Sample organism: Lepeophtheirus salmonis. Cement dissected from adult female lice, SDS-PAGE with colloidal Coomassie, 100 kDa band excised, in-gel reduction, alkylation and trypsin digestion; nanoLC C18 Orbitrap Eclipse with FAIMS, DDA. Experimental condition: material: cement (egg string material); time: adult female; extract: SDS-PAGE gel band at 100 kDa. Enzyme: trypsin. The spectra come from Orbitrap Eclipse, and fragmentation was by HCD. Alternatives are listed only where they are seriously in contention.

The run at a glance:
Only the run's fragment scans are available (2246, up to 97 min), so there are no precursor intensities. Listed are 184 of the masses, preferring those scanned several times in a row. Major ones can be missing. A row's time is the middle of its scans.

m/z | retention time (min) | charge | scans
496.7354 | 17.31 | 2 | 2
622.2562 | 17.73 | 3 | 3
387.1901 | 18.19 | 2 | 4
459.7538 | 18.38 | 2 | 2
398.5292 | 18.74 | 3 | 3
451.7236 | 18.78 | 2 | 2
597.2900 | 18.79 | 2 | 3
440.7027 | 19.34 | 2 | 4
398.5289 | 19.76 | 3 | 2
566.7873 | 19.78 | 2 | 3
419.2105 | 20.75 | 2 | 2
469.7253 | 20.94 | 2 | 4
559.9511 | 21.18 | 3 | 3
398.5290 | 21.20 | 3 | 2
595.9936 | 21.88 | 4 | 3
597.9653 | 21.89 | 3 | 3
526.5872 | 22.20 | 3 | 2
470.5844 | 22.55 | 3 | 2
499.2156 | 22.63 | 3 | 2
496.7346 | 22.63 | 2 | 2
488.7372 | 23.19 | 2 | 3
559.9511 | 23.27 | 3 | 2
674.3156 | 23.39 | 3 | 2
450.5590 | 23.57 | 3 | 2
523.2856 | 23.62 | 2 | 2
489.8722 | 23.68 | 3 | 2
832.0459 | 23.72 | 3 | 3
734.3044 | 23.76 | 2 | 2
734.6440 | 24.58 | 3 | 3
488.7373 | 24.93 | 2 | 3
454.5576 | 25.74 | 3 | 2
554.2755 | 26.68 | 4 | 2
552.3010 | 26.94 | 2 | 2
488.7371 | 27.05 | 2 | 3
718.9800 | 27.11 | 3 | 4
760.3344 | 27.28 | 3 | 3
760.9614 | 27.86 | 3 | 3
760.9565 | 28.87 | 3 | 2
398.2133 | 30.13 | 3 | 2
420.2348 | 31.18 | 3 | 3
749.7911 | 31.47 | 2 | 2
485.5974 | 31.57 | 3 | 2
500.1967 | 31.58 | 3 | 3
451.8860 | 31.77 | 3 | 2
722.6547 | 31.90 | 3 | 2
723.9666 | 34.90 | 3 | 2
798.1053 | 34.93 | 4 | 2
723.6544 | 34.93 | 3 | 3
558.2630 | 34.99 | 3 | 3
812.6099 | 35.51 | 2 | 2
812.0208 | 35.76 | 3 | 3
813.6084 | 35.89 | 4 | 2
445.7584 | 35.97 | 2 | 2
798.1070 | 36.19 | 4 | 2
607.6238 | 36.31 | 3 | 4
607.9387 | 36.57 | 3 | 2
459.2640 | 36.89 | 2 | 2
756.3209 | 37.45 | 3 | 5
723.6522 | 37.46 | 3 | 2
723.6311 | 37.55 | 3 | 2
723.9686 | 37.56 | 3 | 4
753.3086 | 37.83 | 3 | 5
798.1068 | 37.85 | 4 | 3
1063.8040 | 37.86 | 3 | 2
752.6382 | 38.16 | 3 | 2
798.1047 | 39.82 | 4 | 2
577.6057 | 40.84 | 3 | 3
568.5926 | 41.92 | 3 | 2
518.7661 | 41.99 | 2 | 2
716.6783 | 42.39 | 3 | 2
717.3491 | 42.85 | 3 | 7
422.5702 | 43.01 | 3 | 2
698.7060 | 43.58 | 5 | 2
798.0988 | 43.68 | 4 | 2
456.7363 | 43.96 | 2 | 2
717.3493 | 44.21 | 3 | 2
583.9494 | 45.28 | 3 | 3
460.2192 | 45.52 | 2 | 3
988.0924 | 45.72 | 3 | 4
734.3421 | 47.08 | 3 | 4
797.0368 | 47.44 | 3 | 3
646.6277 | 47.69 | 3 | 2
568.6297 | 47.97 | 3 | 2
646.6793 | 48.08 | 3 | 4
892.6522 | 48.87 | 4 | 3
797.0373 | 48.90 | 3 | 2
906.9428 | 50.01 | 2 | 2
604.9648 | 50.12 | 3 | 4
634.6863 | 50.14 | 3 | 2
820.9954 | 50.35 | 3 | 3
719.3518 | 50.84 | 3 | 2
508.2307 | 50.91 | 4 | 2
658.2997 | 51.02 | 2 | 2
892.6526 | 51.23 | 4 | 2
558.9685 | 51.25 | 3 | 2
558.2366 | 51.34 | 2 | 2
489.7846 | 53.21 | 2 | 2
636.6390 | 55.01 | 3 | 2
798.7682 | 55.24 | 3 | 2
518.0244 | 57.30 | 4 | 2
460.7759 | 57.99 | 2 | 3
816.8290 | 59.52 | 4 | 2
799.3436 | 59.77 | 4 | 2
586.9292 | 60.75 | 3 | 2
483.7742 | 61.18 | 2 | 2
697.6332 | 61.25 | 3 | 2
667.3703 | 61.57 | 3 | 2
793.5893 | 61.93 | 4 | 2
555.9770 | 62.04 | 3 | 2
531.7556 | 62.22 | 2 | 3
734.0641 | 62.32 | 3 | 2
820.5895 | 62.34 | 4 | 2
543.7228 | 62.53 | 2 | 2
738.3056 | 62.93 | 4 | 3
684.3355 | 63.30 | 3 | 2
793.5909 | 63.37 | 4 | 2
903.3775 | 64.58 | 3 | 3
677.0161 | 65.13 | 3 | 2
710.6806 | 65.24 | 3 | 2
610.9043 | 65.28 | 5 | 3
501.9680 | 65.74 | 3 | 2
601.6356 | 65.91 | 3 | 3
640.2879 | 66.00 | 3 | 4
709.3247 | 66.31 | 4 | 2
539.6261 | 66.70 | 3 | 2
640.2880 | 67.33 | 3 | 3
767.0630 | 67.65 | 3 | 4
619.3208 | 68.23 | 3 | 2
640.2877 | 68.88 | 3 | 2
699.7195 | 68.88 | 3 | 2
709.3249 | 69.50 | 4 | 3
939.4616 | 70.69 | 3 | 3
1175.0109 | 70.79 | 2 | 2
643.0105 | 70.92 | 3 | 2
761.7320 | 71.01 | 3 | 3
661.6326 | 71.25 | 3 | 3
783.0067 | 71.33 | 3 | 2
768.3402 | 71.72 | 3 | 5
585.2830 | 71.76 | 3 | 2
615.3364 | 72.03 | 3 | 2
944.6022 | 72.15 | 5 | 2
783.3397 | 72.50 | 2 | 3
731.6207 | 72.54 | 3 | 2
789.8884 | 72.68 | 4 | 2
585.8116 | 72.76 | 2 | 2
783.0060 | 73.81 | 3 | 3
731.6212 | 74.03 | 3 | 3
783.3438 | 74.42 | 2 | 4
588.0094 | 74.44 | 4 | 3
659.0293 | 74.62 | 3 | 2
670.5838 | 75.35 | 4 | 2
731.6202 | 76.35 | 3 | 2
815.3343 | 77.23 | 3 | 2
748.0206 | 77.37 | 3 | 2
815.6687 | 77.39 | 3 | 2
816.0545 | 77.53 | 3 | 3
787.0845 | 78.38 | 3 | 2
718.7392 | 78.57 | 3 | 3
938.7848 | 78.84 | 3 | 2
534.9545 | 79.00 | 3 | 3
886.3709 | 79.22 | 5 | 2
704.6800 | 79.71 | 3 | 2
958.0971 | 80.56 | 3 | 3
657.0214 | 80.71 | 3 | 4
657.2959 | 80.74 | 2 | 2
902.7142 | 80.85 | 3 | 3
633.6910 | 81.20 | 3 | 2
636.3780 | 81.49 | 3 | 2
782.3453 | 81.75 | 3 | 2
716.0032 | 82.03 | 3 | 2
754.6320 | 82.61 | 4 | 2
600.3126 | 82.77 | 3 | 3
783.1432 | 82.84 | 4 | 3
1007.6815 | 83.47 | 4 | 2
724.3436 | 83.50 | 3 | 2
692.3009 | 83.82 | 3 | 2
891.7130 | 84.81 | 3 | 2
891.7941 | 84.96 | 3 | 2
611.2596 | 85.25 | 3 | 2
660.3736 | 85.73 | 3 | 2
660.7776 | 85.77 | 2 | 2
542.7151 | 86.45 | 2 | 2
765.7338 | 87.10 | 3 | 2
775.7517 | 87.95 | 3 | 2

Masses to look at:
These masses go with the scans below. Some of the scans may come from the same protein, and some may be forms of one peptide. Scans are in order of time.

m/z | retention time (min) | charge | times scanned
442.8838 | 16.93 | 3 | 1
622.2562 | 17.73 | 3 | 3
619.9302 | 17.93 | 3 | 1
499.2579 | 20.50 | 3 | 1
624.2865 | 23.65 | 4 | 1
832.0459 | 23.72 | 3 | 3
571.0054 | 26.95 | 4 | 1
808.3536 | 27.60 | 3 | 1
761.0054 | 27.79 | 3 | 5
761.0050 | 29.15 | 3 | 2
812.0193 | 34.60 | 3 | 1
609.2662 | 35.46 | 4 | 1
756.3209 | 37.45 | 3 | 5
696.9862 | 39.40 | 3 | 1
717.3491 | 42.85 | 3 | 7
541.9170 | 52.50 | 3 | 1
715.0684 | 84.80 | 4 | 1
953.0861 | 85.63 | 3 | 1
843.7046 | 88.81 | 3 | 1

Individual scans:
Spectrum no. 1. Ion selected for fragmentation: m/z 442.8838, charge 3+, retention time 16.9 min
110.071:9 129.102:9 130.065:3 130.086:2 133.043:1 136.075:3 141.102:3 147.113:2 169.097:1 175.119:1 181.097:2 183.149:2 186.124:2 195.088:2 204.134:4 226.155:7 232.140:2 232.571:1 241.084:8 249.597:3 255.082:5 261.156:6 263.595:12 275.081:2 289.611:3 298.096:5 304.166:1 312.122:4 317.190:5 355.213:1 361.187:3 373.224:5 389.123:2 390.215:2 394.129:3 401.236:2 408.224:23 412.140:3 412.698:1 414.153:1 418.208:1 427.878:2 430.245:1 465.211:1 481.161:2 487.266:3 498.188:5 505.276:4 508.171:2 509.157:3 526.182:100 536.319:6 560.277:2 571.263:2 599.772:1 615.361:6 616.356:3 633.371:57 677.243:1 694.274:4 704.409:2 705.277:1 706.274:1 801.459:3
Proposed sequence: HC(cam)NNPAPKFGGK
Certainty: confident, 99%
From: Female cement gland secreted 2 (A0A649ZU97)
Matched peaks: 147.113 -> y1; 204.134 -> y2; 261.156 -> y3; 408.224 -> y4; 536.319 -> y5; 633.371 -> y6; 317.190 -> y6²⁺; 704.409 -> y7; 801.459 -> y8; 401.236 -> y8²⁺; 298.096 -> b2; 412.140 -> b3; 526.182 -> b4; 263.595 -> b4²⁺; 312.122 -> b5²⁺; 694.274 -> b6; 129.102 -> y1-H2O; 130.086 -> y1-NH3; 186.124 -> y2-H2O; 390.215 -> y4-H2O; 394.129 -> b3-H2O; 508.171 -> b4-H2O; 509.157 -> b4-NH3; 255.082 -> b4-NH3²⁺; 677.243 -> b6-NH3; 498.188 -> a4; 141.102 -> int PA-CO; 169.097 -> int PA; 226.155 -> int PK; 275.081 -> int C(cam)N; 373.224 -> int PKF; 389.123 -> int C(cam)NN; 430.245 -> int PKFG; 487.266 -> int PKFGG; 110.071 -> imm. H; 133.043 -> imm. C(cam)

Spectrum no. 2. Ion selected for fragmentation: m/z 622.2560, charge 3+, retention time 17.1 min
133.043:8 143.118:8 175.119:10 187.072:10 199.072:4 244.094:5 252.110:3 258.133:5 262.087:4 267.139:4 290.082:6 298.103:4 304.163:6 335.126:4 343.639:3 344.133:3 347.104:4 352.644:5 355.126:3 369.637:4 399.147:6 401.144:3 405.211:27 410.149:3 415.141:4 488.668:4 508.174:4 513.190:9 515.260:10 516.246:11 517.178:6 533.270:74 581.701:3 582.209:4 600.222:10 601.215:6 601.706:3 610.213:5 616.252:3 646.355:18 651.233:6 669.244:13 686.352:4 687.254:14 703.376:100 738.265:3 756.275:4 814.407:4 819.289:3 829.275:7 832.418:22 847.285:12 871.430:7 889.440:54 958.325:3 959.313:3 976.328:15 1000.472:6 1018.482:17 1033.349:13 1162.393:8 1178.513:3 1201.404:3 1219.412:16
Proposed sequence: TC(cam)HNSSC(cam)EGEGIQTER
Certainty: confident, 99%
From: Female cement gland secreted 2 (A0A649ZU97)
Matched peaks: 175.119 -> y1; 304.163 -> y2; 405.211 -> y3; 533.270 -> y4; 267.139 -> y4²⁺; 646.355 -> y5; 703.376 -> y6; 832.418 -> y7; 889.440 -> y8; 1018.482 -> y9; 1178.513 -> y10; 262.087 -> b2; 399.147 -> b3; 513.190 -> b4; 600.222 -> b5; 687.254 -> b6; 344.133 -> b6²⁺; 847.285 -> b7; 976.328 -> b8; 488.668 -> b8²⁺; 1033.349 -> b9; 517.178 -> b9²⁺; 1162.393 -> b10; 581.701 -> b10²⁺; 1219.412 -> b11; 610.213 -> b11²⁺; 515.260 -> y4-H2O; 516.246 -> y4-NH3; 258.133 -> y4-H2O²⁺; 686.352 -> y6-NH3; 814.407 -> y7-H2O; 871.430 -> y8-H2O; 1000.472 -> y9-H2O; 582.209 -> b5-H2O; 669.244 -> b6-H2O; 335.126 -> b6-H2O²⁺; 829.275 -> b7-H2O; 415.141 -> b7-H2O²⁺; 958.325 -> b8-H2O; 508.174 -> b9-H2O²⁺; 1201.404 -> b11-H2O; 819.289 -> a7; 616.252 -> precursor-H2O³⁺; 187.072 -> int EG; 244.094 -> int GEG; 252.110 -> int HN; 290.082 -> int C(cam)E; 347.104 -> int C(cam)EG; 133.043 -> imm. C(cam)

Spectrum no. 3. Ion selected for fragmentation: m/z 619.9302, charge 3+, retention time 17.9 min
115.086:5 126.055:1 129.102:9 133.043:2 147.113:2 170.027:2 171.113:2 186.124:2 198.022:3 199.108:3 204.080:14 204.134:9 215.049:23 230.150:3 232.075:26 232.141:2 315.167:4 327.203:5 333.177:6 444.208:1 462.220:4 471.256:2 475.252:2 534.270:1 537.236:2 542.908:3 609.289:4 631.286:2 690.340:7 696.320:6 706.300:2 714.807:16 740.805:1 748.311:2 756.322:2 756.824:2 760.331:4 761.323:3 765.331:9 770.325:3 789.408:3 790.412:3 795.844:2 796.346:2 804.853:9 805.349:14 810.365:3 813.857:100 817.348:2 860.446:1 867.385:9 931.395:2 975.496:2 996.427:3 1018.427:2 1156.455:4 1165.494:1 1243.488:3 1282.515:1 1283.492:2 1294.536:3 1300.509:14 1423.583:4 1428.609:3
Proposed sequence: AC(cam)PTKGSC(cam)EGNSFEEGK
Certainty: confident, 99%
From: Female cement gland secreted 2 (A0A649ZU97)
Matched peaks: 147.113 -> y1; 204.134 -> y2; 333.177 -> y3; 462.220 -> y4; 609.289 -> y5; 696.320 -> y6; 810.365 -> y7; 867.385 -> y8; 996.427 -> y9; 1156.455 -> y10; 1243.488 -> y11; 1300.509 -> y12; 1428.609 -> y13; 714.807 -> y13²⁺; 765.331 -> y14²⁺; 813.857 -> y15²⁺; 542.908 -> y15³⁺; 232.075 -> b2; 129.102 -> y1-H2O; 186.124 -> y2-H2O; 315.167 -> y3-H2O; 444.208 -> y4-H2O; 1283.492 -> y12-NH3; 706.300 -> y13-NH3²⁺; 756.322 -> y14-H2O²⁺; 756.824 -> y14-NH3²⁺; 804.853 -> y15-H2O²⁺; 805.349 -> y15-NH3²⁺; 204.080 -> a2; 171.113 -> int PT-CO; 199.108 -> int PT; 230.150 -> int TK; 327.203 -> int PTK; 471.256 -> int PTKGS; 631.286 -> int PTKGSC(cam); 133.043 -> imm. C(cam)
Probable second peptide in the scan: SKHDIQATNAVSQAQEK/3 at m/z 618.98, with 475.252 -> y4; 690.340 -> y6; 789.408 -> y7; 860.446 -> y8

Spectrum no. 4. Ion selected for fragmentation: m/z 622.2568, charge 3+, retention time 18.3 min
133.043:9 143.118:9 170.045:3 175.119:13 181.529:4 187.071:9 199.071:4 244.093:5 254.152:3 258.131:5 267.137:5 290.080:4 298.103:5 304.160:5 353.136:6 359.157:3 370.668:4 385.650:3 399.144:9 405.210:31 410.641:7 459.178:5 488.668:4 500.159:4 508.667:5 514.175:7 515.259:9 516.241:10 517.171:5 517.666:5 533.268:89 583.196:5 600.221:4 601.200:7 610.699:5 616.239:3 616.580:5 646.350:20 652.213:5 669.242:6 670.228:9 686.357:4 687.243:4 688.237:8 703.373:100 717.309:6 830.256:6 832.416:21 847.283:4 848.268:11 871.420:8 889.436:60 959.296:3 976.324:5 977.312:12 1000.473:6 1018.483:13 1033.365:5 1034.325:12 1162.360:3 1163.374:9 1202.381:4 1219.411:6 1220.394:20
The same precursor as scan 2. Recurring here: that scan's y3, y4, y4²⁺, y5, y6, y7, y8 and y9.
Proposed sequence: TC(cam)HNSSC(cam)EGEGIQTER
Certainty: confident, 99%
From: Female cement gland secreted 2 (A0A649ZU97)
Matched peaks: 175.119 -> y1; 304.160 -> y2; 405.210 -> y3; 533.268 -> y4; 267.137 -> y4²⁺; 646.350 -> y5; 703.373 -> y6; 832.416 -> y7; 889.436 -> y8; 1018.483 -> y9; 399.144 -> b3; 600.221 -> b5; 687.243 -> b6; 847.283 -> b7; 976.324 -> b8; 488.668 -> b8²⁺; 517.171 -> b9²⁺; 1219.411 -> b11; 515.259 -> y4-H2O; 516.241 -> y4-NH3; 258.131 -> y4-H2O²⁺; 871.420 -> y8-H2O; 1000.473 -> y9-H2O; 583.196 -> b5-NH3; 669.242 -> b6-H2O; 670.228 -> b6-NH3; 830.256 -> b7-NH3; 959.296 -> b8-NH3; 508.667 -> b9-NH3²⁺; 1202.381 -> b11-NH3; 601.200 -> b11-H2O²⁺; 616.580 -> precursor-NH3³⁺; 187.071 -> int EG; 244.093 -> int GEG; 290.080 -> int C(cam)E; 359.157 -> int QTE; 133.043 -> imm. C(cam)

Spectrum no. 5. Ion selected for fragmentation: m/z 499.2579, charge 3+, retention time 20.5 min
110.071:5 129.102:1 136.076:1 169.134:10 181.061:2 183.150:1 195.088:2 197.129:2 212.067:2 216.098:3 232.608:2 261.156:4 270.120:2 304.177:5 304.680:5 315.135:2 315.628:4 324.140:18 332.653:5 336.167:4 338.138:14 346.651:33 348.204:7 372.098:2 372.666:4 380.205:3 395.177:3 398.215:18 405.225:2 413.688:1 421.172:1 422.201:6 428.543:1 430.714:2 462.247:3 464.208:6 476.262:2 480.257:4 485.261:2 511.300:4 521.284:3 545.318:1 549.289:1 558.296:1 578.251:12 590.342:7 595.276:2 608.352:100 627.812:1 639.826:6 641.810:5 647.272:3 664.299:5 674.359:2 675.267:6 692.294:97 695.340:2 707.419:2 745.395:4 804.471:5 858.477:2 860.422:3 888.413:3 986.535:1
Proposed sequence: RFC(cam)NNPVPLHGGK
Certainty: confident, 99%
From: Female cement gland secreted 2 (A0A649ZU97)
Matched peaks: 261.156 -> y3; 398.215 -> y4; 511.300 -> y5; 608.352 -> y6; 304.680 -> y6²⁺; 707.419 -> y7; 804.471 -> y8; 304.177 -> b2; 464.208 -> b3; 232.608 -> b3²⁺; 578.251 -> b4; 692.294 -> b5; 346.651 -> b5²⁺; 395.177 -> b6²⁺; 888.413 -> b7; 129.102 -> y1-H2O; 380.205 -> y4-H2O; 675.267 -> b5-NH3; 338.138 -> b5-NH3²⁺; 664.299 -> a5; 860.422 -> a7; 169.134 -> int PV-CO; 195.088 -> int HG; 197.129 -> int PV; 348.204 -> int PLH; 405.225 -> int PLHG; 462.247 -> int PLHGG; 110.071 -> imm. H
Probable second peptide in the scan: SQYEQLAEQNRK/3 at m/z 498.58, with 216.098 -> b2; 545.318 -> y4; 674.359 -> y5; 745.395 -> y6; 858.477 -> y7; 986.535 -> y8

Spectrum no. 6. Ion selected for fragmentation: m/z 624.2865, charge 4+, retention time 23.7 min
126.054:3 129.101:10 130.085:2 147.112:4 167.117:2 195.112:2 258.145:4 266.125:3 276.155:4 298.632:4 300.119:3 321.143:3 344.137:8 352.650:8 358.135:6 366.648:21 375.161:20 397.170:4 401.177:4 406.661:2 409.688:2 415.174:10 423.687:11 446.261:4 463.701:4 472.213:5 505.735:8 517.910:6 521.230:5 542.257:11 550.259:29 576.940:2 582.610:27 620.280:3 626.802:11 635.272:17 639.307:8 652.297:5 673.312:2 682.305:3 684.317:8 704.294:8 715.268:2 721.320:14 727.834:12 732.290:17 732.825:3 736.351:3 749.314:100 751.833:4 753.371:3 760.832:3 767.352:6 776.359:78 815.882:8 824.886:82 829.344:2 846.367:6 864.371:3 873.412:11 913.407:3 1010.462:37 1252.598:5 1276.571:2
Proposed sequence: GRFC(cam)NNPPPSDGGKPC(cam)SGYGLEK
Certainty: confident, 99%
From: Female cement gland secreted 2 (A0A649ZU97)
Matched peaks: 147.112 -> y1; 276.155 -> y2; 446.261 -> y4; 753.371 -> y7; 913.407 -> y8; 1010.462 -> y9; 505.735 -> y9²⁺; 1252.598 -> y12; 626.802 -> y12²⁺; 684.317 -> y13²⁺; 727.834 -> y14²⁺; 776.359 -> y15²⁺; 517.910 -> y15³⁺; 824.886 -> y16²⁺; 550.259 -> y16³⁺; 873.412 -> y17²⁺; 582.610 -> y17³⁺; 521.230 -> b4; 635.272 -> b5; 749.314 -> b6; 375.161 -> b6²⁺; 846.367 -> b7; 423.687 -> b7²⁺; 472.213 -> b8²⁺; 129.101 -> y1-H2O; 130.085 -> y1-NH3; 258.145 -> y2-H2O; 736.351 -> y7-NH3; 767.352 -> y15-H2O²⁺; 815.882 -> y16-H2O²⁺; 732.290 -> b6-NH3; 366.648 -> b6-NH3²⁺; 829.344 -> b7-NH3; 415.174 -> b7-NH3²⁺; 463.701 -> b8-NH3²⁺; 721.320 -> a6; 167.117 -> int PP-CO; 195.112 -> int PP; 300.119 -> int PSD; 397.170 -> int PPSD; 542.257 -> int PSDGGK

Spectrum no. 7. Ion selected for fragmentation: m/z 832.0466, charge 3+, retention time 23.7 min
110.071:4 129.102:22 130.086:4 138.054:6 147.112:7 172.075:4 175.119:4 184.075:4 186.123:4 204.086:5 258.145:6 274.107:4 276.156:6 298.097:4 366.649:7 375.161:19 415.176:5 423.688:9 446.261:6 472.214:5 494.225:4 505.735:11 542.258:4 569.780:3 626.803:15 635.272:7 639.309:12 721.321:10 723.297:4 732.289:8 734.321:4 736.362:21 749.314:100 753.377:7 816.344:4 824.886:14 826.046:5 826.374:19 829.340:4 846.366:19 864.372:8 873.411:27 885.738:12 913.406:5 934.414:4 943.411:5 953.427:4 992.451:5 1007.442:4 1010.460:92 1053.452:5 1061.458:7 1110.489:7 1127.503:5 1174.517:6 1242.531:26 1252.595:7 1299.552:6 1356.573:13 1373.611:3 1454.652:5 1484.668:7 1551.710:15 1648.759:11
Same neutral mass as scan 6, at another charge and at about the same time. The peaks in common include scan 6's y7, y8, y9, y9²⁺, y12, y12²⁺, y16²⁺ and y17²⁺.
Proposed sequence: GRFC(cam)NNPPPSDGGKPC(cam)SGYGLEK
Certainty: confident, 99%
From: Female cement gland secreted 2 (A0A649ZU97)
Matched peaks: 147.112 -> y1; 276.156 -> y2; 446.261 -> y4; 753.377 -> y7; 913.406 -> y8; 1010.460 -> y9; 505.735 -> y9²⁺; 569.780 -> y10²⁺; 1252.595 -> y12; 626.803 -> y12²⁺; 1454.652 -> y14; 1551.710 -> y15; 1648.759 -> y16; 824.886 -> y16²⁺; 873.411 -> y17²⁺; 635.272 -> b5; 749.314 -> b6; 375.161 -> b6²⁺; 846.366 -> b7; 423.688 -> b7²⁺; 943.411 -> b8; 472.214 -> b8²⁺; 1127.503 -> b10; 1242.531 -> b11; 1299.552 -> b12; 1356.573 -> b13; 1484.668 -> b14; 1053.452 -> b20²⁺; 1174.517 -> b22²⁺; 129.102 -> y1-H2O; 130.086 -> y1-NH3; 258.145 -> y2-H2O; 992.451 -> y9-H2O; 732.289 -> b6-NH3; 366.649 -> b6-NH3²⁺; 829.340 -> b7-NH3; 415.176 -> b7-NH3²⁺; 734.321 -> b14-NH3²⁺; 721.321 -> a6; 826.046 -> precursor-H2O³⁺; 826.374 -> precursor-NH3³⁺; 186.123 -> int GK; 494.225 -> int PPPSD; 542.258 -> int PSDGGK

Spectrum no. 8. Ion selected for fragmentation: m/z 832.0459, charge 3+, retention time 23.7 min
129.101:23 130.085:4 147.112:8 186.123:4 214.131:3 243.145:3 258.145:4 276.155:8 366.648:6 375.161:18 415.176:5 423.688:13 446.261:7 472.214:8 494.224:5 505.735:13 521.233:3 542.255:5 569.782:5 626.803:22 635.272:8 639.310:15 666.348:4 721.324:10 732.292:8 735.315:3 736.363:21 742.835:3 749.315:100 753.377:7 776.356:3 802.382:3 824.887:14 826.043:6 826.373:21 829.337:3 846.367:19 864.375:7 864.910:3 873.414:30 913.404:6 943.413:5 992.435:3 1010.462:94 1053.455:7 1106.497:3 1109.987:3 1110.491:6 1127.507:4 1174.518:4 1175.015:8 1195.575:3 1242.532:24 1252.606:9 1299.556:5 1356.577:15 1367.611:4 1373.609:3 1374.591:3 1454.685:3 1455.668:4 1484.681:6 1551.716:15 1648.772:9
The same neutral mass as scan 6, in a different charge state and at about the same time. Recurring here: that scan's y8, y9, y9²⁺, y12, y12²⁺, y15²⁺, y16²⁺ and y17²⁺.
Proposed sequence: GRFC(cam)NNPPPSDGGKPC(cam)SGYGLEK
Certainty: confident, 99%
From: Female cement gland secreted 2 (A0A649ZU97)
Matched peaks: 147.112 -> y1; 276.155 -> y2; 446.261 -> y4; 666.348 -> y6; 753.377 -> y7; 913.404 -> y8; 1010.462 -> y9; 505.735 -> y9²⁺; 569.782 -> y10²⁺; 1195.575 -> y11; 1252.606 -> y12; 626.803 -> y12²⁺; 1367.611 -> y13; 1551.716 -> y15; 776.356 -> y15²⁺; 1648.772 -> y16; 824.887 -> y16²⁺; 873.414 -> y17²⁺; 214.131 -> b2; 521.233 -> b4; 635.272 -> b5; 749.315 -> b6; 375.161 -> b6²⁺; 846.367 -> b7; 423.688 -> b7²⁺; 943.413 -> b8; 472.214 -> b8²⁺; 1127.507 -> b10; 1242.532 -> b11; 1299.556 -> b12; 1356.577 -> b13; 1484.681 -> b14; 742.835 -> b14²⁺; 1053.455 -> b20²⁺; 1109.987 -> b21²⁺; 1174.518 -> b22²⁺; 129.101 -> y1-H2O; 130.085 -> y1-NH3; 258.145 -> y2-H2O; 736.363 -> y7-NH3; 864.910 -> y17-NH3²⁺; 732.292 -> b6-NH3; 366.648 -> b6-NH3²⁺; 829.337 -> b7-NH3; 415.176 -> b7-NH3²⁺; 1110.491 -> b10-NH3; 721.324 -> a6; 826.043 -> precursor-H2O³⁺; 826.373 -> precursor-NH3³⁺; 186.123 -> int GK; 243.145 -> int GGK; 494.224 -> int PPPSD; 542.255 -> int PSDGGK; 1175.015 -> b22²⁺ 13C

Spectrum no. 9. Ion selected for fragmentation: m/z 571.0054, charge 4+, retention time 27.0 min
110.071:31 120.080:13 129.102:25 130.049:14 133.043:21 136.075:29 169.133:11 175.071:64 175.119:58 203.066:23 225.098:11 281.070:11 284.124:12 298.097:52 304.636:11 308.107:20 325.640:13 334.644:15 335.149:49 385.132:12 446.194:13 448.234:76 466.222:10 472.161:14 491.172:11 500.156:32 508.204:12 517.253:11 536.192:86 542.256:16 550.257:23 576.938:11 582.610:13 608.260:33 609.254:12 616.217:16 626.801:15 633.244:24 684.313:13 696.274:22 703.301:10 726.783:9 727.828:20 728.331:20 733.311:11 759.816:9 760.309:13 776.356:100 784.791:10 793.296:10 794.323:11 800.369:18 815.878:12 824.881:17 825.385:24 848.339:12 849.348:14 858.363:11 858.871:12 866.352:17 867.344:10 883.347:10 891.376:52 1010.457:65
Relative to scan 8, the neutral mass is about 213.12 Da lighter. Recurring here: that scan's y9, y12²⁺, y15²⁺ and y16²⁺. Moved by the same mass: that scan's b4 to 308.107 (b2 here), b6 to 536.192 (b4 here), b7 to 633.244 (b5 here).
Proposed sequence: FC(cam)NNPPPSDGGKPC(cam)SGYGLEK
Certainty: probable, 90%
From: Female cement gland secreted 2 (A0A649ZU97)
Matched peaks: 1010.457 -> y9; 626.801 -> y12²⁺; 684.313 -> y13²⁺; 727.828 -> y14²⁺; 776.356 -> y15²⁺; 824.881 -> y16²⁺; 550.257 -> y16³⁺; 582.610 -> y17³⁺; 308.107 -> b2; 536.192 -> b4; 633.244 -> b5; 129.102 -> y1-H2O; 815.878 -> y16-H2O²⁺; 616.217 -> b5-NH3; 542.256 -> int PSDGGK; 120.080 -> imm. F; 133.043 -> imm. C(cam); 136.075 -> imm. Y; 728.331 -> y14²⁺ 13C; 825.385 -> y16²⁺ 13C

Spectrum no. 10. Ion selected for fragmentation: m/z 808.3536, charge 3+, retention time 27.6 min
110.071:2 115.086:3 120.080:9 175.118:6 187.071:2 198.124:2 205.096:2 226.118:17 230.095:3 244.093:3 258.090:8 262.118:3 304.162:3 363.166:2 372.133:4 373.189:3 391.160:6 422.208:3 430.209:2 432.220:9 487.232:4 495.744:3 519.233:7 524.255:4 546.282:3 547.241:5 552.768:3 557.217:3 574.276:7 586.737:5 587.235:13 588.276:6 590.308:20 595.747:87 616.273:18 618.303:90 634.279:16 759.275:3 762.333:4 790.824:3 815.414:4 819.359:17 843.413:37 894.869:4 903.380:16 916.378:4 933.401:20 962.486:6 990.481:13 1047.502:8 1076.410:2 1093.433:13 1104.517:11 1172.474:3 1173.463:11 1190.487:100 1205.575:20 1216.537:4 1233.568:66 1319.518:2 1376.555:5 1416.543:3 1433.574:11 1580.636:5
Proposed sequence: RTC(cam)TVPQFGGEPC(cam)NGQSDQER
Certainty: confident, 99%
From: Female cement gland secreted 2 (A0A649ZU97)
Matched peaks: 175.118 -> y1; 304.162 -> y2; 432.220 -> y3; 547.241 -> y4; 634.279 -> y5; 762.333 -> y6; 819.359 -> y7; 933.401 -> y8; 1093.433 -> y9; 1190.487 -> y10; 595.747 -> y10²⁺; 1319.518 -> y11; 1376.555 -> y12; 1433.574 -> y13; 1580.636 -> y14; 790.824 -> y14²⁺; 903.380 -> y16²⁺; 519.233 -> b4; 618.303 -> b5; 843.413 -> b7; 422.208 -> b7²⁺; 990.481 -> b8; 495.744 -> b8²⁺; 1047.502 -> b9; 524.255 -> b9²⁺; 1104.517 -> b10; 552.768 -> b10²⁺; 1233.568 -> b11; 616.273 -> y5-H2O; 916.378 -> y8-NH3; 1076.410 -> y9-NH3; 1172.474 -> y10-H2O; 1173.463 -> y10-NH3; 586.737 -> y10-H2O²⁺; 587.235 -> y10-NH3²⁺; 1416.543 -> y13-NH3; 894.869 -> y16-NH3²⁺; 487.232 -> b8-NH3²⁺; 1216.537 -> b11-NH3; 590.308 -> a5; 815.414 -> a7; 962.486 -> a8; 1205.575 -> a11; 187.071 -> int GE; 198.124 -> int PQ-CO; 205.096 -> int FG; 226.118 -> int PQ; 230.095 -> int PC(cam)-CO; 244.093 -> int DQ; 258.090 -> int PC(cam); 262.118 -> int FGG; 372.133 -> int PC(cam)N; 373.189 -> int PQF; 391.160 -> int FGGE; 430.209 -> int PQFG; 557.217 -> int PC(cam)NGQ; 120.080 -> imm. F

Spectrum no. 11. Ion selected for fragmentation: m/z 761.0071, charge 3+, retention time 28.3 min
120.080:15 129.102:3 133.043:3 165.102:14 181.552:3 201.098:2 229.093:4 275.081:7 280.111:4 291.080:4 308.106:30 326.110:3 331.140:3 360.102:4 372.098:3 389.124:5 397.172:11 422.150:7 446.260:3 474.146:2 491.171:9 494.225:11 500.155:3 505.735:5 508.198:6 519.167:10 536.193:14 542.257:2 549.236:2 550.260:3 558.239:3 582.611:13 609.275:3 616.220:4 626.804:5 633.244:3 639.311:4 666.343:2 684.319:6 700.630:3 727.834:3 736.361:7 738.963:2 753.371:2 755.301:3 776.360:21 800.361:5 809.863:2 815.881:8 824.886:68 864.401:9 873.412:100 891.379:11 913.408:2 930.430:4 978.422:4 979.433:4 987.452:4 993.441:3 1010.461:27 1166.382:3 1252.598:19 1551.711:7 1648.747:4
Same neutral mass as scan 9, in a different charge state. The peaks in common include scan 9's b4, b5, y9, y12²⁺, y13²⁺, y14²⁺, y15²⁺ and y16²⁺.
Proposed sequence: FC(cam)NNPPPSDGGKPC(cam)SGYGLEK
Certainty: confident, 99%
From: Female cement gland secreted 2 (A0A649ZU97)
Matched peaks: 446.260 -> y4; 666.343 -> y6; 753.371 -> y7; 913.408 -> y8; 1010.461 -> y9; 505.735 -> y9²⁺; 1252.598 -> y12; 626.804 -> y12²⁺; 684.319 -> y13²⁺; 727.834 -> y14²⁺; 1551.711 -> y15; 776.360 -> y15²⁺; 824.886 -> y16²⁺; 873.412 -> y17²⁺; 930.430 -> y18²⁺; 987.452 -> y19²⁺; 308.106 -> b2; 422.150 -> b3; 536.193 -> b4; 633.244 -> b5; 129.102 -> y1-H2O; 993.441 -> y9-NH3; 815.881 -> y16-H2O²⁺; 864.401 -> y17-H2O²⁺; 519.167 -> b4-NH3; 616.220 -> b5-NH3; 280.111 -> a2; 508.198 -> a4; 201.098 -> int NN-CO; 229.093 -> int NN; 275.081 -> int C(cam)N; 389.124 -> int C(cam)NN; 397.172 -> int PPSD; 494.225 -> int PPPSD; 542.257 -> int PSDGGK; 120.080 -> imm. F; 133.043 -> imm. C(cam)

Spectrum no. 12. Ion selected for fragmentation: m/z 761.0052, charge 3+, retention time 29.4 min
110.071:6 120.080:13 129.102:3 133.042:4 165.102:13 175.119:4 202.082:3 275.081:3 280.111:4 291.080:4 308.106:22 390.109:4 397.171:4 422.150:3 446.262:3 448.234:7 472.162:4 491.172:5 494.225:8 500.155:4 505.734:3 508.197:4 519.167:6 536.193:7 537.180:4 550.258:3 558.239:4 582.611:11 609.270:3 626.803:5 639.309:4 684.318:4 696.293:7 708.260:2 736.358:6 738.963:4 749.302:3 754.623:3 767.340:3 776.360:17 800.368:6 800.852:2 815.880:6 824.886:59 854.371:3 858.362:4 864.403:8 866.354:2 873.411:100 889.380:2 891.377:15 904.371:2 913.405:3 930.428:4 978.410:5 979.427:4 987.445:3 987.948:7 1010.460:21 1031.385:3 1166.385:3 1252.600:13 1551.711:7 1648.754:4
Same neutral mass as scan 9, in a different charge state, but 2 min later. The peaks in common include scan 9's b2, b4, y9, y12²⁺, y13²⁺, y15²⁺ and y16²⁺.
Proposed sequence: FC(cam)NNPPPSDGGKPC(cam)SGYGLEK
Certainty: confident, 99%
From: Female cement gland secreted 2 (A0A649ZU97)
Matched peaks: 446.262 -> y4; 913.405 -> y8; 1010.460 -> y9; 505.734 -> y9²⁺; 1252.600 -> y12; 626.803 -> y12²⁺; 684.318 -> y13²⁺; 1551.711 -> y15; 776.360 -> y15²⁺; 1648.754 -> y16; 824.886 -> y16²⁺; 873.411 -> y17²⁺; 930.428 -> y18²⁺; 987.445 -> y19²⁺; 308.106 -> b2; 422.150 -> b3; 536.193 -> b4; 129.102 -> y1-H2O; 736.358 -> y7-NH3; 815.880 -> y16-H2O²⁺; 864.403 -> y17-H2O²⁺; 519.167 -> b4-NH3; 280.111 -> a2; 508.197 -> a4; 275.081 -> int C(cam)N; 397.171 -> int PPSD; 494.225 -> int PPPSD; 120.080 -> imm. F; 133.042 -> imm. C(cam); 987.948 -> y19²⁺ 13C

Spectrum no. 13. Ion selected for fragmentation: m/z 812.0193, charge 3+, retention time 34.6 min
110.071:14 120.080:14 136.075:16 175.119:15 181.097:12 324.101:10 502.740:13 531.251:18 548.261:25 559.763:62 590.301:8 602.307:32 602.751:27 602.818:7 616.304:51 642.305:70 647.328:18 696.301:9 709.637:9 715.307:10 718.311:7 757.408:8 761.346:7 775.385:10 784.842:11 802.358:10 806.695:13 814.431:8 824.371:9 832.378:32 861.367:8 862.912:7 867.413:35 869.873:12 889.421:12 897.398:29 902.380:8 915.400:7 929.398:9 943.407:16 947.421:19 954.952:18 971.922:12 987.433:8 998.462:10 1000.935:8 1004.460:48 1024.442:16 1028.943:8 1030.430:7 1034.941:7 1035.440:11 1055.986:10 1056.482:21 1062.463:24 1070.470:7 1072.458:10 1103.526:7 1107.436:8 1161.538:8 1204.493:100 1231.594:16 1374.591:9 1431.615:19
Proposed sequence: YC(cam)DSPSPAHGGPSC(cam)FGPPVESTK
Certainty: probable, 90%
From: Female cement gland secreted 2 (A0A649ZU97)
Matched peaks: 757.408 -> y7; 814.431 -> y8; 862.912 -> y17²⁺; 954.952 -> y19²⁺; 998.462 -> y20²⁺; 1055.986 -> y21²⁺; 324.101 -> b2; 1103.526 -> y10-H2O; 110.071 -> imm. H; 120.080 -> imm. F; 136.075 -> imm. Y; 1056.482 -> y21²⁺ 13C

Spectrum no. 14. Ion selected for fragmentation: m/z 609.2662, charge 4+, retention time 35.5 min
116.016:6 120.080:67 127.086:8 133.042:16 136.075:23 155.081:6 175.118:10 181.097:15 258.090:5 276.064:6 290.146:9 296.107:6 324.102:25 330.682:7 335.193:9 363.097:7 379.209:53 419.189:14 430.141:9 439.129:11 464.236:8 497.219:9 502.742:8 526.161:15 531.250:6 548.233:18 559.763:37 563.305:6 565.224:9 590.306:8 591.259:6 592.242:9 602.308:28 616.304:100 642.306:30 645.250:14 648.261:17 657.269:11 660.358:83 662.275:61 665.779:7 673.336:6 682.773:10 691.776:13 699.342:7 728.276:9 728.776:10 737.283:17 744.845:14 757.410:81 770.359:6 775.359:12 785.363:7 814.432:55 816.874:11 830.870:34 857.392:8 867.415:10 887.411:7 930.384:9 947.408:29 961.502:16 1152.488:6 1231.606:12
Same neutral mass as scan 13, in a different charge state. Shared peaks include scan 13's b2, y7 and y8.
Proposed sequence: YC(cam)DSPSPAHGGPSC(cam)FGPPVESTK
Certainty: confident, 99%
From: Female cement gland secreted 2 (A0A649ZU97)
Matched peaks: 335.193 -> y3; 464.236 -> y4; 563.305 -> y5; 660.358 -> y6; 330.682 -> y6²⁺; 757.410 -> y7; 379.209 -> y7²⁺; 814.432 -> y8; 961.502 -> y9; 324.102 -> b2; 439.129 -> b3; 526.161 -> b4; 565.224 -> b11²⁺; 657.269 -> b13²⁺; 737.283 -> b14²⁺; 648.261 -> b13-H2O²⁺; 728.276 -> b14-H2O²⁺; 296.107 -> a2; 127.086 -> int GP-CO; 155.081 -> int GP; 276.064 -> int C(cam)D; 363.097 -> int C(cam)DS; 120.080 -> imm. F; 133.042 -> imm. C(cam); 136.075 -> imm. Y; 728.776 -> b14-H2O²⁺ 13C

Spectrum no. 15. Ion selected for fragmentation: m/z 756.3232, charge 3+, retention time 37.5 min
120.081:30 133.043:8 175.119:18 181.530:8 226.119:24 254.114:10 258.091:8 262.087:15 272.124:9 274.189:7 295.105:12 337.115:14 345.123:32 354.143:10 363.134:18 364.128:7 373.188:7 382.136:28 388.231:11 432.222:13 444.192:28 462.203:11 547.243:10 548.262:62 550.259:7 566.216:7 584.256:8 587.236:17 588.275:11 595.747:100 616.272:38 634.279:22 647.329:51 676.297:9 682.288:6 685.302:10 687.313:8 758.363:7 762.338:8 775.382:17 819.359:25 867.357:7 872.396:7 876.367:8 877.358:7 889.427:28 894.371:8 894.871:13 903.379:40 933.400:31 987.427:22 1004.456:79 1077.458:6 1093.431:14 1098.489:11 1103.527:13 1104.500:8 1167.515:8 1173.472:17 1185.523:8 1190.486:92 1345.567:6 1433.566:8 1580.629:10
Compared with scan 10, the neutral mass is about 156.09 Da lighter. Shared peaks include that scan's y7, y8, y9, y10, y10²⁺, y13, y14 and y16²⁺. Moved by the same mass: that scan's b4 to 363.134 (b3 here), b5 to 462.203 (b4 here), b7 to 687.313 (b6 here), b11 to 1077.458 (b10 here).
Proposed sequence: TC(cam)TVPQFGGEPC(cam)NGQSDQER
Certainty: confident, 99%
From: Female cement gland secreted 2 (A0A649ZU97)
Matched peaks: 175.119 -> y1; 432.222 -> y3; 547.243 -> y4; 634.279 -> y5; 762.338 -> y6; 819.359 -> y7; 933.400 -> y8; 1093.431 -> y9; 1190.486 -> y10; 595.747 -> y10²⁺; 1433.566 -> y13; 1580.629 -> y14; 903.379 -> y16²⁺; 262.087 -> b2; 363.134 -> b3; 462.203 -> b4; 687.313 -> b6; 1077.458 -> b10; 616.272 -> y5-H2O; 1173.472 -> y10-NH3; 587.236 -> y10-NH3²⁺; 894.371 -> y16-H2O²⁺; 894.871 -> y16-NH3²⁺; 345.123 -> b3-H2O; 444.192 -> b4-H2O; 226.119 -> int PQ; 258.091 -> int PC(cam); 373.188 -> int PQF; 120.081 -> imm. F; 133.043 -> imm. C(cam)

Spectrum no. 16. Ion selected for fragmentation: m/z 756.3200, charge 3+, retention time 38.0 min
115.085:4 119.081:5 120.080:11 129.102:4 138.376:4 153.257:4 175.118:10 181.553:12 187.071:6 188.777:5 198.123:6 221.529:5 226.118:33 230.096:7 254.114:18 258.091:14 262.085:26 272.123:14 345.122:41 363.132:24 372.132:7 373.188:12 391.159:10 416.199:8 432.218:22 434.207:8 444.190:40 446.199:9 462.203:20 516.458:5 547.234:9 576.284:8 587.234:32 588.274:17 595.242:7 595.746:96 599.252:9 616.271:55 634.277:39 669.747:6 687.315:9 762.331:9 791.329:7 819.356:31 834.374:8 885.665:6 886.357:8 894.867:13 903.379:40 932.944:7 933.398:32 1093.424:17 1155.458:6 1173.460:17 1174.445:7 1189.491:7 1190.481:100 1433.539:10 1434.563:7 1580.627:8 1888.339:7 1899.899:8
Same precursor as scan 15 and at about the same time. Recurring here: that scan's y6, y7, y8, y9, y10, y10²⁺, y14 and y16²⁺.
Proposed sequence: TC(cam)TVPQFGGEPC(cam)NGQSDQER
Certainty: confident, 99%
From: Female cement gland secreted 2 (A0A649ZU97)
Matched peaks: 175.118 -> y1; 432.218 -> y3; 634.277 -> y5; 762.331 -> y6; 819.356 -> y7; 933.398 -> y8; 1093.424 -> y9; 1190.481 -> y10; 595.746 -> y10²⁺; 1580.627 -> y14; 903.379 -> y16²⁺; 262.085 -> b2; 363.132 -> b3; 462.203 -> b4; 687.315 -> b6; 834.374 -> b7; 616.271 -> y5-H2O; 1173.460 -> y10-NH3; 587.234 -> y10-NH3²⁺; 894.867 -> y16-NH3²⁺; 345.122 -> b3-H2O; 444.190 -> b4-H2O; 434.207 -> a4; 187.071 -> int GE; 198.123 -> int PQ-CO; 226.118 -> int PQ; 230.096 -> int PC(cam)-CO; 258.091 -> int PC(cam); 372.132 -> int PC(cam)N; 373.188 -> int PQF; 391.159 -> int FGGE; 120.080 -> imm. F

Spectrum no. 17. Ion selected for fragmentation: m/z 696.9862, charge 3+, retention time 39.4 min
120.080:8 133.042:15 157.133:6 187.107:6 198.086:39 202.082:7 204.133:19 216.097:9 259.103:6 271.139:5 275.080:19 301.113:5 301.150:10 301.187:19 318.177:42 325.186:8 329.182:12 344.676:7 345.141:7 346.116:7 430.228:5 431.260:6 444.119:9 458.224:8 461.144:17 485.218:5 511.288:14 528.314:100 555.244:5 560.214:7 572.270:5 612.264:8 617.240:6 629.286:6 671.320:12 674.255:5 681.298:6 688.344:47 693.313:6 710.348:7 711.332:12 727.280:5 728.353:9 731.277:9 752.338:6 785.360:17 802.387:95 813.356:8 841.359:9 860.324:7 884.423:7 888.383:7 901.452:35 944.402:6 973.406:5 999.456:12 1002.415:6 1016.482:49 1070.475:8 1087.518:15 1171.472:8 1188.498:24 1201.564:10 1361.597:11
Proposed sequence: GSAIENGVC(cam)NADVNC(cam)PINGK
Certainty: confident, 99%
From: Female cement gland secreted 2 (A0A649ZU97)
Matched peaks: 204.133 -> y2; 318.177 -> y3; 431.260 -> y4; 528.314 -> y5; 688.344 -> y6; 344.676 -> y6²⁺; 802.387 -> y7; 901.452 -> y8; 1016.482 -> y9; 1087.518 -> y10; 1201.564 -> y11; 1361.597 -> y12; 681.298 -> y12²⁺; 216.097 -> b3; 329.182 -> b4; 458.224 -> b5; 572.270 -> b6; 629.286 -> b7; 728.353 -> b8; 888.383 -> b9; 1188.498 -> b12; 187.107 -> y2-NH3; 301.150 -> y3-NH3; 511.288 -> y5-NH3; 671.320 -> y6-NH3; 785.360 -> y7-NH3; 884.423 -> y8-NH3; 999.456 -> y9-NH3; 198.086 -> b3-H2O; 555.244 -> b6-NH3; 612.264 -> b7-NH3; 710.348 -> b8-H2O; 711.332 -> b8-NH3; 1171.472 -> b12-NH3; 301.187 -> a4; 430.228 -> a5; 271.139 -> int NGV; 275.080 -> int C(cam)N; 301.113 -> int ENG; 325.186 -> int PIN; 346.116 -> int C(cam)NA; 461.144 -> int C(cam)NAD; 485.218 -> int NC(cam)PI; 133.042 -> imm. C(cam)

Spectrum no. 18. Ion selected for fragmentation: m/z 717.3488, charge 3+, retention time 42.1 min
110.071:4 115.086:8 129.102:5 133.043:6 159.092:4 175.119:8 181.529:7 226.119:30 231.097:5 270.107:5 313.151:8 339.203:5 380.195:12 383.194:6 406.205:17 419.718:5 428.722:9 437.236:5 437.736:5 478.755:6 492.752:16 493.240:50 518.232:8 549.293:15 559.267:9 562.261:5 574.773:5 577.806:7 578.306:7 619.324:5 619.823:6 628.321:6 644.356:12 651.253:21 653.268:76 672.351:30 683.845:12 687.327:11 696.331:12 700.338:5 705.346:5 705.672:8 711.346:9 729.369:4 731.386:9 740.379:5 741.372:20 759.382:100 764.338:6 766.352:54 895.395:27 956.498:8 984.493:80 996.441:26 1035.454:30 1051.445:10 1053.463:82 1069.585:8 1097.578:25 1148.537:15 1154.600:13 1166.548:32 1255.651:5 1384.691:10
Proposed sequence: IREC(cam)ISPQLGTELC(cam)SGSSR
Certainty: confident, 99%
From: Female cement gland secreted 2 (A0A649ZU97)
Matched peaks: 175.119 -> y1; 406.205 -> y4; 493.240 -> y5; 653.268 -> y6; 766.352 -> y7; 895.395 -> y8; 996.441 -> y9; 1053.463 -> y10; 1166.548 -> y11; 696.331 -> y13²⁺; 559.267 -> b4; 672.351 -> b5; 759.382 -> b6; 380.195 -> b6²⁺; 428.722 -> b7²⁺; 984.493 -> b8; 492.752 -> b8²⁺; 1097.578 -> b9; 549.293 -> b9²⁺; 1154.600 -> b10; 577.806 -> b10²⁺; 1255.651 -> b11; 628.321 -> b11²⁺; 1384.691 -> b12; 1035.454 -> y10-H2O; 518.232 -> y10-H2O²⁺; 1148.537 -> y11-H2O; 574.773 -> y11-H2O²⁺; 687.327 -> y13-H2O²⁺; 741.372 -> b6-H2O; 419.718 -> b7-H2O²⁺; 619.324 -> b11-H2O²⁺; 683.845 -> b12-H2O²⁺; 740.379 -> b13-H2O²⁺; 644.356 -> a5; 731.386 -> a6; 956.498 -> a8; 1069.585 -> a9; 711.346 -> precursor-H2O³⁺; 226.119 -> int PQ; 231.097 -> int TE; 313.151 -> int SPQ; 339.203 -> int PQL; 133.043 -> imm. C(cam); 578.306 -> b10²⁺ 13C; 619.823 -> b11-H2O²⁺ 13C

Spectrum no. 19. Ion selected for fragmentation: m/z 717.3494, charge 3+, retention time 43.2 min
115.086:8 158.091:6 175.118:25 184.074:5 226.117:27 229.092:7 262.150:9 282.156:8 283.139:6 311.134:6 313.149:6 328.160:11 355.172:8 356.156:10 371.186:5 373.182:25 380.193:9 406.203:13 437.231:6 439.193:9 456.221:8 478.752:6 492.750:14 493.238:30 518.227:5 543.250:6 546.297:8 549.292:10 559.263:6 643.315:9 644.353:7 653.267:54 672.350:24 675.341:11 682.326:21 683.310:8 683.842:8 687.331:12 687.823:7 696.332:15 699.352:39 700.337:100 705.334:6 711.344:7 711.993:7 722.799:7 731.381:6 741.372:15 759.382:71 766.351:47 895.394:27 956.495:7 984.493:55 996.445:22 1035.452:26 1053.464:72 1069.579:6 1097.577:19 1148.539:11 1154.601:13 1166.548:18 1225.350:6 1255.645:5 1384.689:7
Same precursor as scan 18. Shared peaks include that scan's y5, y6, y7, y8, y9, y10, y11 and y13²⁺.
Proposed sequence: IREC(cam)ISPQLGTELC(cam)SGSSR
Certainty: confident, 99%
From: Female cement gland secreted 2 (A0A649ZU97)
Matched peaks: 175.118 -> y1; 262.150 -> y2; 406.203 -> y4; 493.238 -> y5; 653.267 -> y6; 766.351 -> y7; 895.394 -> y8; 996.445 -> y9; 1053.464 -> y10; 1166.548 -> y11; 696.332 -> y13²⁺; 559.263 -> b4; 672.350 -> b5; 759.382 -> b6; 380.193 -> b6²⁺; 984.493 -> b8; 492.750 -> b8²⁺; 1097.577 -> b9; 549.292 -> b9²⁺; 1154.601 -> b10; 1255.645 -> b11; 1384.689 -> b12; 158.091 -> y1-NH3; 439.193 -> y8-H2O²⁺; 1035.452 -> y10-H2O; 518.227 -> y10-H2O²⁺; 1148.539 -> y11-H2O; 687.331 -> y13-H2O²⁺; 687.823 -> y13-NH3²⁺; 741.372 -> b6-H2O; 371.186 -> b6-H2O²⁺; 683.842 -> b12-H2O²⁺; 644.353 -> a5; 956.495 -> a8; 1069.579 -> a9; 711.344 -> precursor-H2O³⁺; 226.117 -> int PQ; 313.149 -> int SPQ

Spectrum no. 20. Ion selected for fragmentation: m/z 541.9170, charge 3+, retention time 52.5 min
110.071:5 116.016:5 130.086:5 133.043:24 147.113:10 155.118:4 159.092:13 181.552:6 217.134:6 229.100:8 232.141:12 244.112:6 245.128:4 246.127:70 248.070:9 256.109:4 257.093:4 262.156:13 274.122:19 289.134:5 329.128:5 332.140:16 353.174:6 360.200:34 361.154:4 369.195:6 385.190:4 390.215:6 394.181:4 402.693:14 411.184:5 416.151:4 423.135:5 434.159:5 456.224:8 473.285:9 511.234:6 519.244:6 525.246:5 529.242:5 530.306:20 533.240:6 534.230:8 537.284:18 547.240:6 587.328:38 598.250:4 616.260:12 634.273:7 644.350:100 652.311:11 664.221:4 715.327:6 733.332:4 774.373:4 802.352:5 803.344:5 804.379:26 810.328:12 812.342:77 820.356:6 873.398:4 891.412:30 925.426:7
Proposed sequence: WSIC(cam)SVSC(cam)GGGIQGR
Certainty: confident, 99%
From: Female cement gland secreted 2 (A0A649ZU97)
Matched peaks: 232.141 -> y2; 360.200 -> y3; 473.285 -> y4; 530.306 -> y5; 587.328 -> y6; 644.350 -> y7; 804.379 -> y8; 402.693 -> y8²⁺; 891.412 -> y9; 274.122 -> b2; 547.240 -> b4; 634.273 -> b5; 733.332 -> b6; 820.356 -> b7; 394.181 -> y8-NH3²⁺; 873.398 -> y9-H2O; 256.109 -> b2-H2O; 369.195 -> b3-H2O; 616.260 -> b5-H2O; 715.327 -> b6-H2O; 802.352 -> b7-H2O; 246.127 -> a2; 248.070 -> int C(cam)S; 361.154 -> int SIC(cam); 133.043 -> imm. C(cam); 159.092 -> imm. W

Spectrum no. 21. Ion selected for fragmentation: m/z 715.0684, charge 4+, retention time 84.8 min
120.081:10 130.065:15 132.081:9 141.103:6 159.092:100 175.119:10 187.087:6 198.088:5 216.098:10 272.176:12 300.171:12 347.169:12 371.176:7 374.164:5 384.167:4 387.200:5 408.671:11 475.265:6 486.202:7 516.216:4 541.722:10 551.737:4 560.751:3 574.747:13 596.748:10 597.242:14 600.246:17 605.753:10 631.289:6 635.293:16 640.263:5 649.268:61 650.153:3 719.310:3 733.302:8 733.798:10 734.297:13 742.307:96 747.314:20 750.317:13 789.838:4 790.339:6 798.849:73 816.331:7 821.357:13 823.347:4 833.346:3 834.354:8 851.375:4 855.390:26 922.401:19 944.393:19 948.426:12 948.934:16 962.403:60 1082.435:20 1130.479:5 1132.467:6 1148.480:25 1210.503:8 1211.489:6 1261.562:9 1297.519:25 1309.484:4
Proposed sequence: C(cam)PIDGGFSQWLLWSQC(cam)TADC(cam)KGDR
Certainty: likely, 70%
Alternative assignments: PC(cam)IDGGFSQWLLWSQC(cam)TADC(cam)KGDR (unlikely, 25%)
These differ by one swap of neighbours.
From: Female cement gland secreted 2 (A0A649ZU97), if the peptide is right
Matched peaks for the first candidate: 175.119 -> y1; 347.169 -> y3; 475.265 -> y4; 159.092 -> y4³⁺; 635.293 -> y5; 750.317 -> y6; 821.357 -> y7; 922.401 -> y8; 1082.435 -> y9; 541.722 -> y9²⁺; 1210.503 -> y10; 605.753 -> y10²⁺; 1297.519 -> y11; 649.268 -> y11²⁺; 742.307 -> y12²⁺; 798.849 -> y13²⁺; 855.390 -> y14²⁺; 948.426 -> y15²⁺; 371.176 -> b3; 486.202 -> b4; 600.246 -> b6; 747.314 -> b7; 834.354 -> b8; 962.403 -> b9; 1148.480 -> b10; 1261.562 -> b11; 733.302 -> y6-NH3; 596.748 -> y10-H2O²⁺; 597.242 -> y10-NH3²⁺; 640.263 -> y11-H2O²⁺; 733.798 -> y12-NH3²⁺; 789.838 -> y13-H2O²⁺; 790.339 -> y13-NH3²⁺; 816.331 -> b8-H2O; 944.393 -> b9-H2O; 1130.479 -> b10-H2O; 198.088 -> int SQ-H2O; 216.098 -> int SQ; 272.176 -> int WL-CO; 300.171 -> int WL; 120.081 -> imm. F; 734.297 -> y12-NH3²⁺ 13C; 948.934 -> y15²⁺ 13C

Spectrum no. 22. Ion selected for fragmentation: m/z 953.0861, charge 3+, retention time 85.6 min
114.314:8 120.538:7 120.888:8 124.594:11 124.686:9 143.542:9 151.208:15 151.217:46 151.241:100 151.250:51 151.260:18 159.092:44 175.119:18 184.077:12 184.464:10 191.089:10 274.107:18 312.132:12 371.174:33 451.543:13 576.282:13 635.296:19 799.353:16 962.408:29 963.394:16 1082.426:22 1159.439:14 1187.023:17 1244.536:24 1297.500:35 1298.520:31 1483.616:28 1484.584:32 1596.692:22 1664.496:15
Proposed sequence: C(cam)PIDGGFSQWLLWSQC(cam)TADC(cam)KGDR
Certainty: probable, 90%
From: Female cement gland secreted 2 (A0A649ZU97)
Matched peaks: 175.119 -> y1; 635.296 -> y5; 1082.426 -> y9; 1297.500 -> y11; 1483.616 -> y12; 1596.692 -> y13; 371.174 -> b3; 962.408 -> b9; 1244.536 -> b11-NH3; 159.092 -> imm. W

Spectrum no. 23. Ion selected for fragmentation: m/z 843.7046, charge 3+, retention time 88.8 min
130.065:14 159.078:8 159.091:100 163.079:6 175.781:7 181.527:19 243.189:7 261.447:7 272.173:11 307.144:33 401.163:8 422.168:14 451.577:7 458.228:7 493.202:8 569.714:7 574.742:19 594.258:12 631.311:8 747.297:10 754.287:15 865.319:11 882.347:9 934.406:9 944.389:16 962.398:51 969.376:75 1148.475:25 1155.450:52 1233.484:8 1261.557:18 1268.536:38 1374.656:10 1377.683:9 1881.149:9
Relative to scan 22, the neutral mass is about 328.14 Da lighter. The peaks in common include scan 22's b9. Moved by the same mass: scan 22's y5 to 307.144 (y2 here), y9 to 754.287 (y6 here), y11 to 969.376 (y8 here), y12 to 1155.450 (y9 here), y13 to 1268.536 (y10 here).
Proposed sequence: C(cam)PIDGGFSQWLLWSQC(cam)TADC(cam)K
Certainty: confident, 99%
From: Female cement gland secreted 2 (A0A649ZU97)
Matched peaks: 307.144 -> y2; 422.168 -> y3; 493.202 -> y4; 594.258 -> y5; 754.287 -> y6; 882.347 -> y7; 969.376 -> y8; 1155.450 -> y9; 1268.536 -> y10; 962.398 -> b9; 1148.475 -> b10; 1261.557 -> b11; 1374.656 -> b12; 865.319 -> y7-NH3; 569.714 -> y9-NH3²⁺; 944.389 -> b9-H2O; 934.406 -> a9; 159.091 -> imm. W

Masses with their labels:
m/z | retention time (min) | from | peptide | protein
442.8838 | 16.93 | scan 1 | HC(cam)NNPAPKFGGK | Female cement gland secreted 2 (A0A649ZU97)
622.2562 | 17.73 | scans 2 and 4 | TC(cam)HNSSC(cam)EGEGIQTER | Female cement gland secreted 2 (A0A649ZU97)
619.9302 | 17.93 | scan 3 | AC(cam)PTKGSC(cam)EGNSFEEGK | Female cement gland secreted 2 (A0A649ZU97)
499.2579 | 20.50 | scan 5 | RFC(cam)NNPVPLHGGK | Female cement gland secreted 2 (A0A649ZU97)
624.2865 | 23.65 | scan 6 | GRFC(cam)NNPPPSDGGKPC(cam)SGYGLEK | Female cement gland secreted 2 (A0A649ZU97)
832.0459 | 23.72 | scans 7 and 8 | GRFC(cam)NNPPPSDGGKPC(cam)SGYGLEK | Female cement gland secreted 2 (A0A649ZU97)
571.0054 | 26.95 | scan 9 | FC(cam)NNPPPSDGGKPC(cam)SGYGLEK | Female cement gland secreted 2 (A0A649ZU97)
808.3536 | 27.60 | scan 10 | RTC(cam)TVPQFGGEPC(cam)NGQSDQER | Female cement gland secreted 2 (A0A649ZU97)
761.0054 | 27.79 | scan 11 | FC(cam)NNPPPSDGGKPC(cam)SGYGLEK | Female cement gland secreted 2 (A0A649ZU97)
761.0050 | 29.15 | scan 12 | FC(cam)NNPPPSDGGKPC(cam)SGYGLEK | Female cement gland secreted 2 (A0A649ZU97)
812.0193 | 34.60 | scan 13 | YC(cam)DSPSPAHGGPSC(cam)FGPPVESTK | Female cement gland secreted 2 (A0A649ZU97)
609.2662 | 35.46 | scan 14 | YC(cam)DSPSPAHGGPSC(cam)FGPPVESTK | Female cement gland secreted 2 (A0A649ZU97)
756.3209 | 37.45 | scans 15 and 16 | TC(cam)TVPQFGGEPC(cam)NGQSDQER | Female cement gland secreted 2 (A0A649ZU97)
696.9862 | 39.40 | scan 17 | GSAIENGVC(cam)NADVNC(cam)PINGK | Female cement gland secreted 2 (A0A649ZU97)
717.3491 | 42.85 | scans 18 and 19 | IREC(cam)ISPQLGTELC(cam)SGSSR | Female cement gland secreted 2 (A0A649ZU97)
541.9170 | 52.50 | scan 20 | WSIC(cam)SVSC(cam)GGGIQGR | Female cement gland secreted 2 (A0A649ZU97)
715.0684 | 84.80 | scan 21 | C(cam)PIDGGFSQWLLWSQC(cam)TADC(cam)KGDR (uncertain) | Female cement gland secreted 2 (A0A649ZU97), if the peptide is right
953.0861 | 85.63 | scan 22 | C(cam)PIDGGFSQWLLWSQC(cam)TADC(cam)KGDR | Female cement gland secreted 2 (A0A649ZU97)
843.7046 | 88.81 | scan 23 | C(cam)PIDGGFSQWLLWSQC(cam)TADC(cam)K | Female cement gland secreted 2 (A0A649ZU97)

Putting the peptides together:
- Scans 1, 2, 3, 4, 5, 6, 7, 8, 9, 10, 11, 12, 13, 14, 15, 16, 17, 18, 19, 20, 22 and 23: 14 peptides of Female cement gland secreted 2 (A0A649ZU97). These scans cover residues 396-418, 512-523, 527-546, 553-567, 569-589, 623-641, 682-698, 731-753, 790-805, 811-834 and 841-853 of its 886 residues. Scan 21 may belong here too.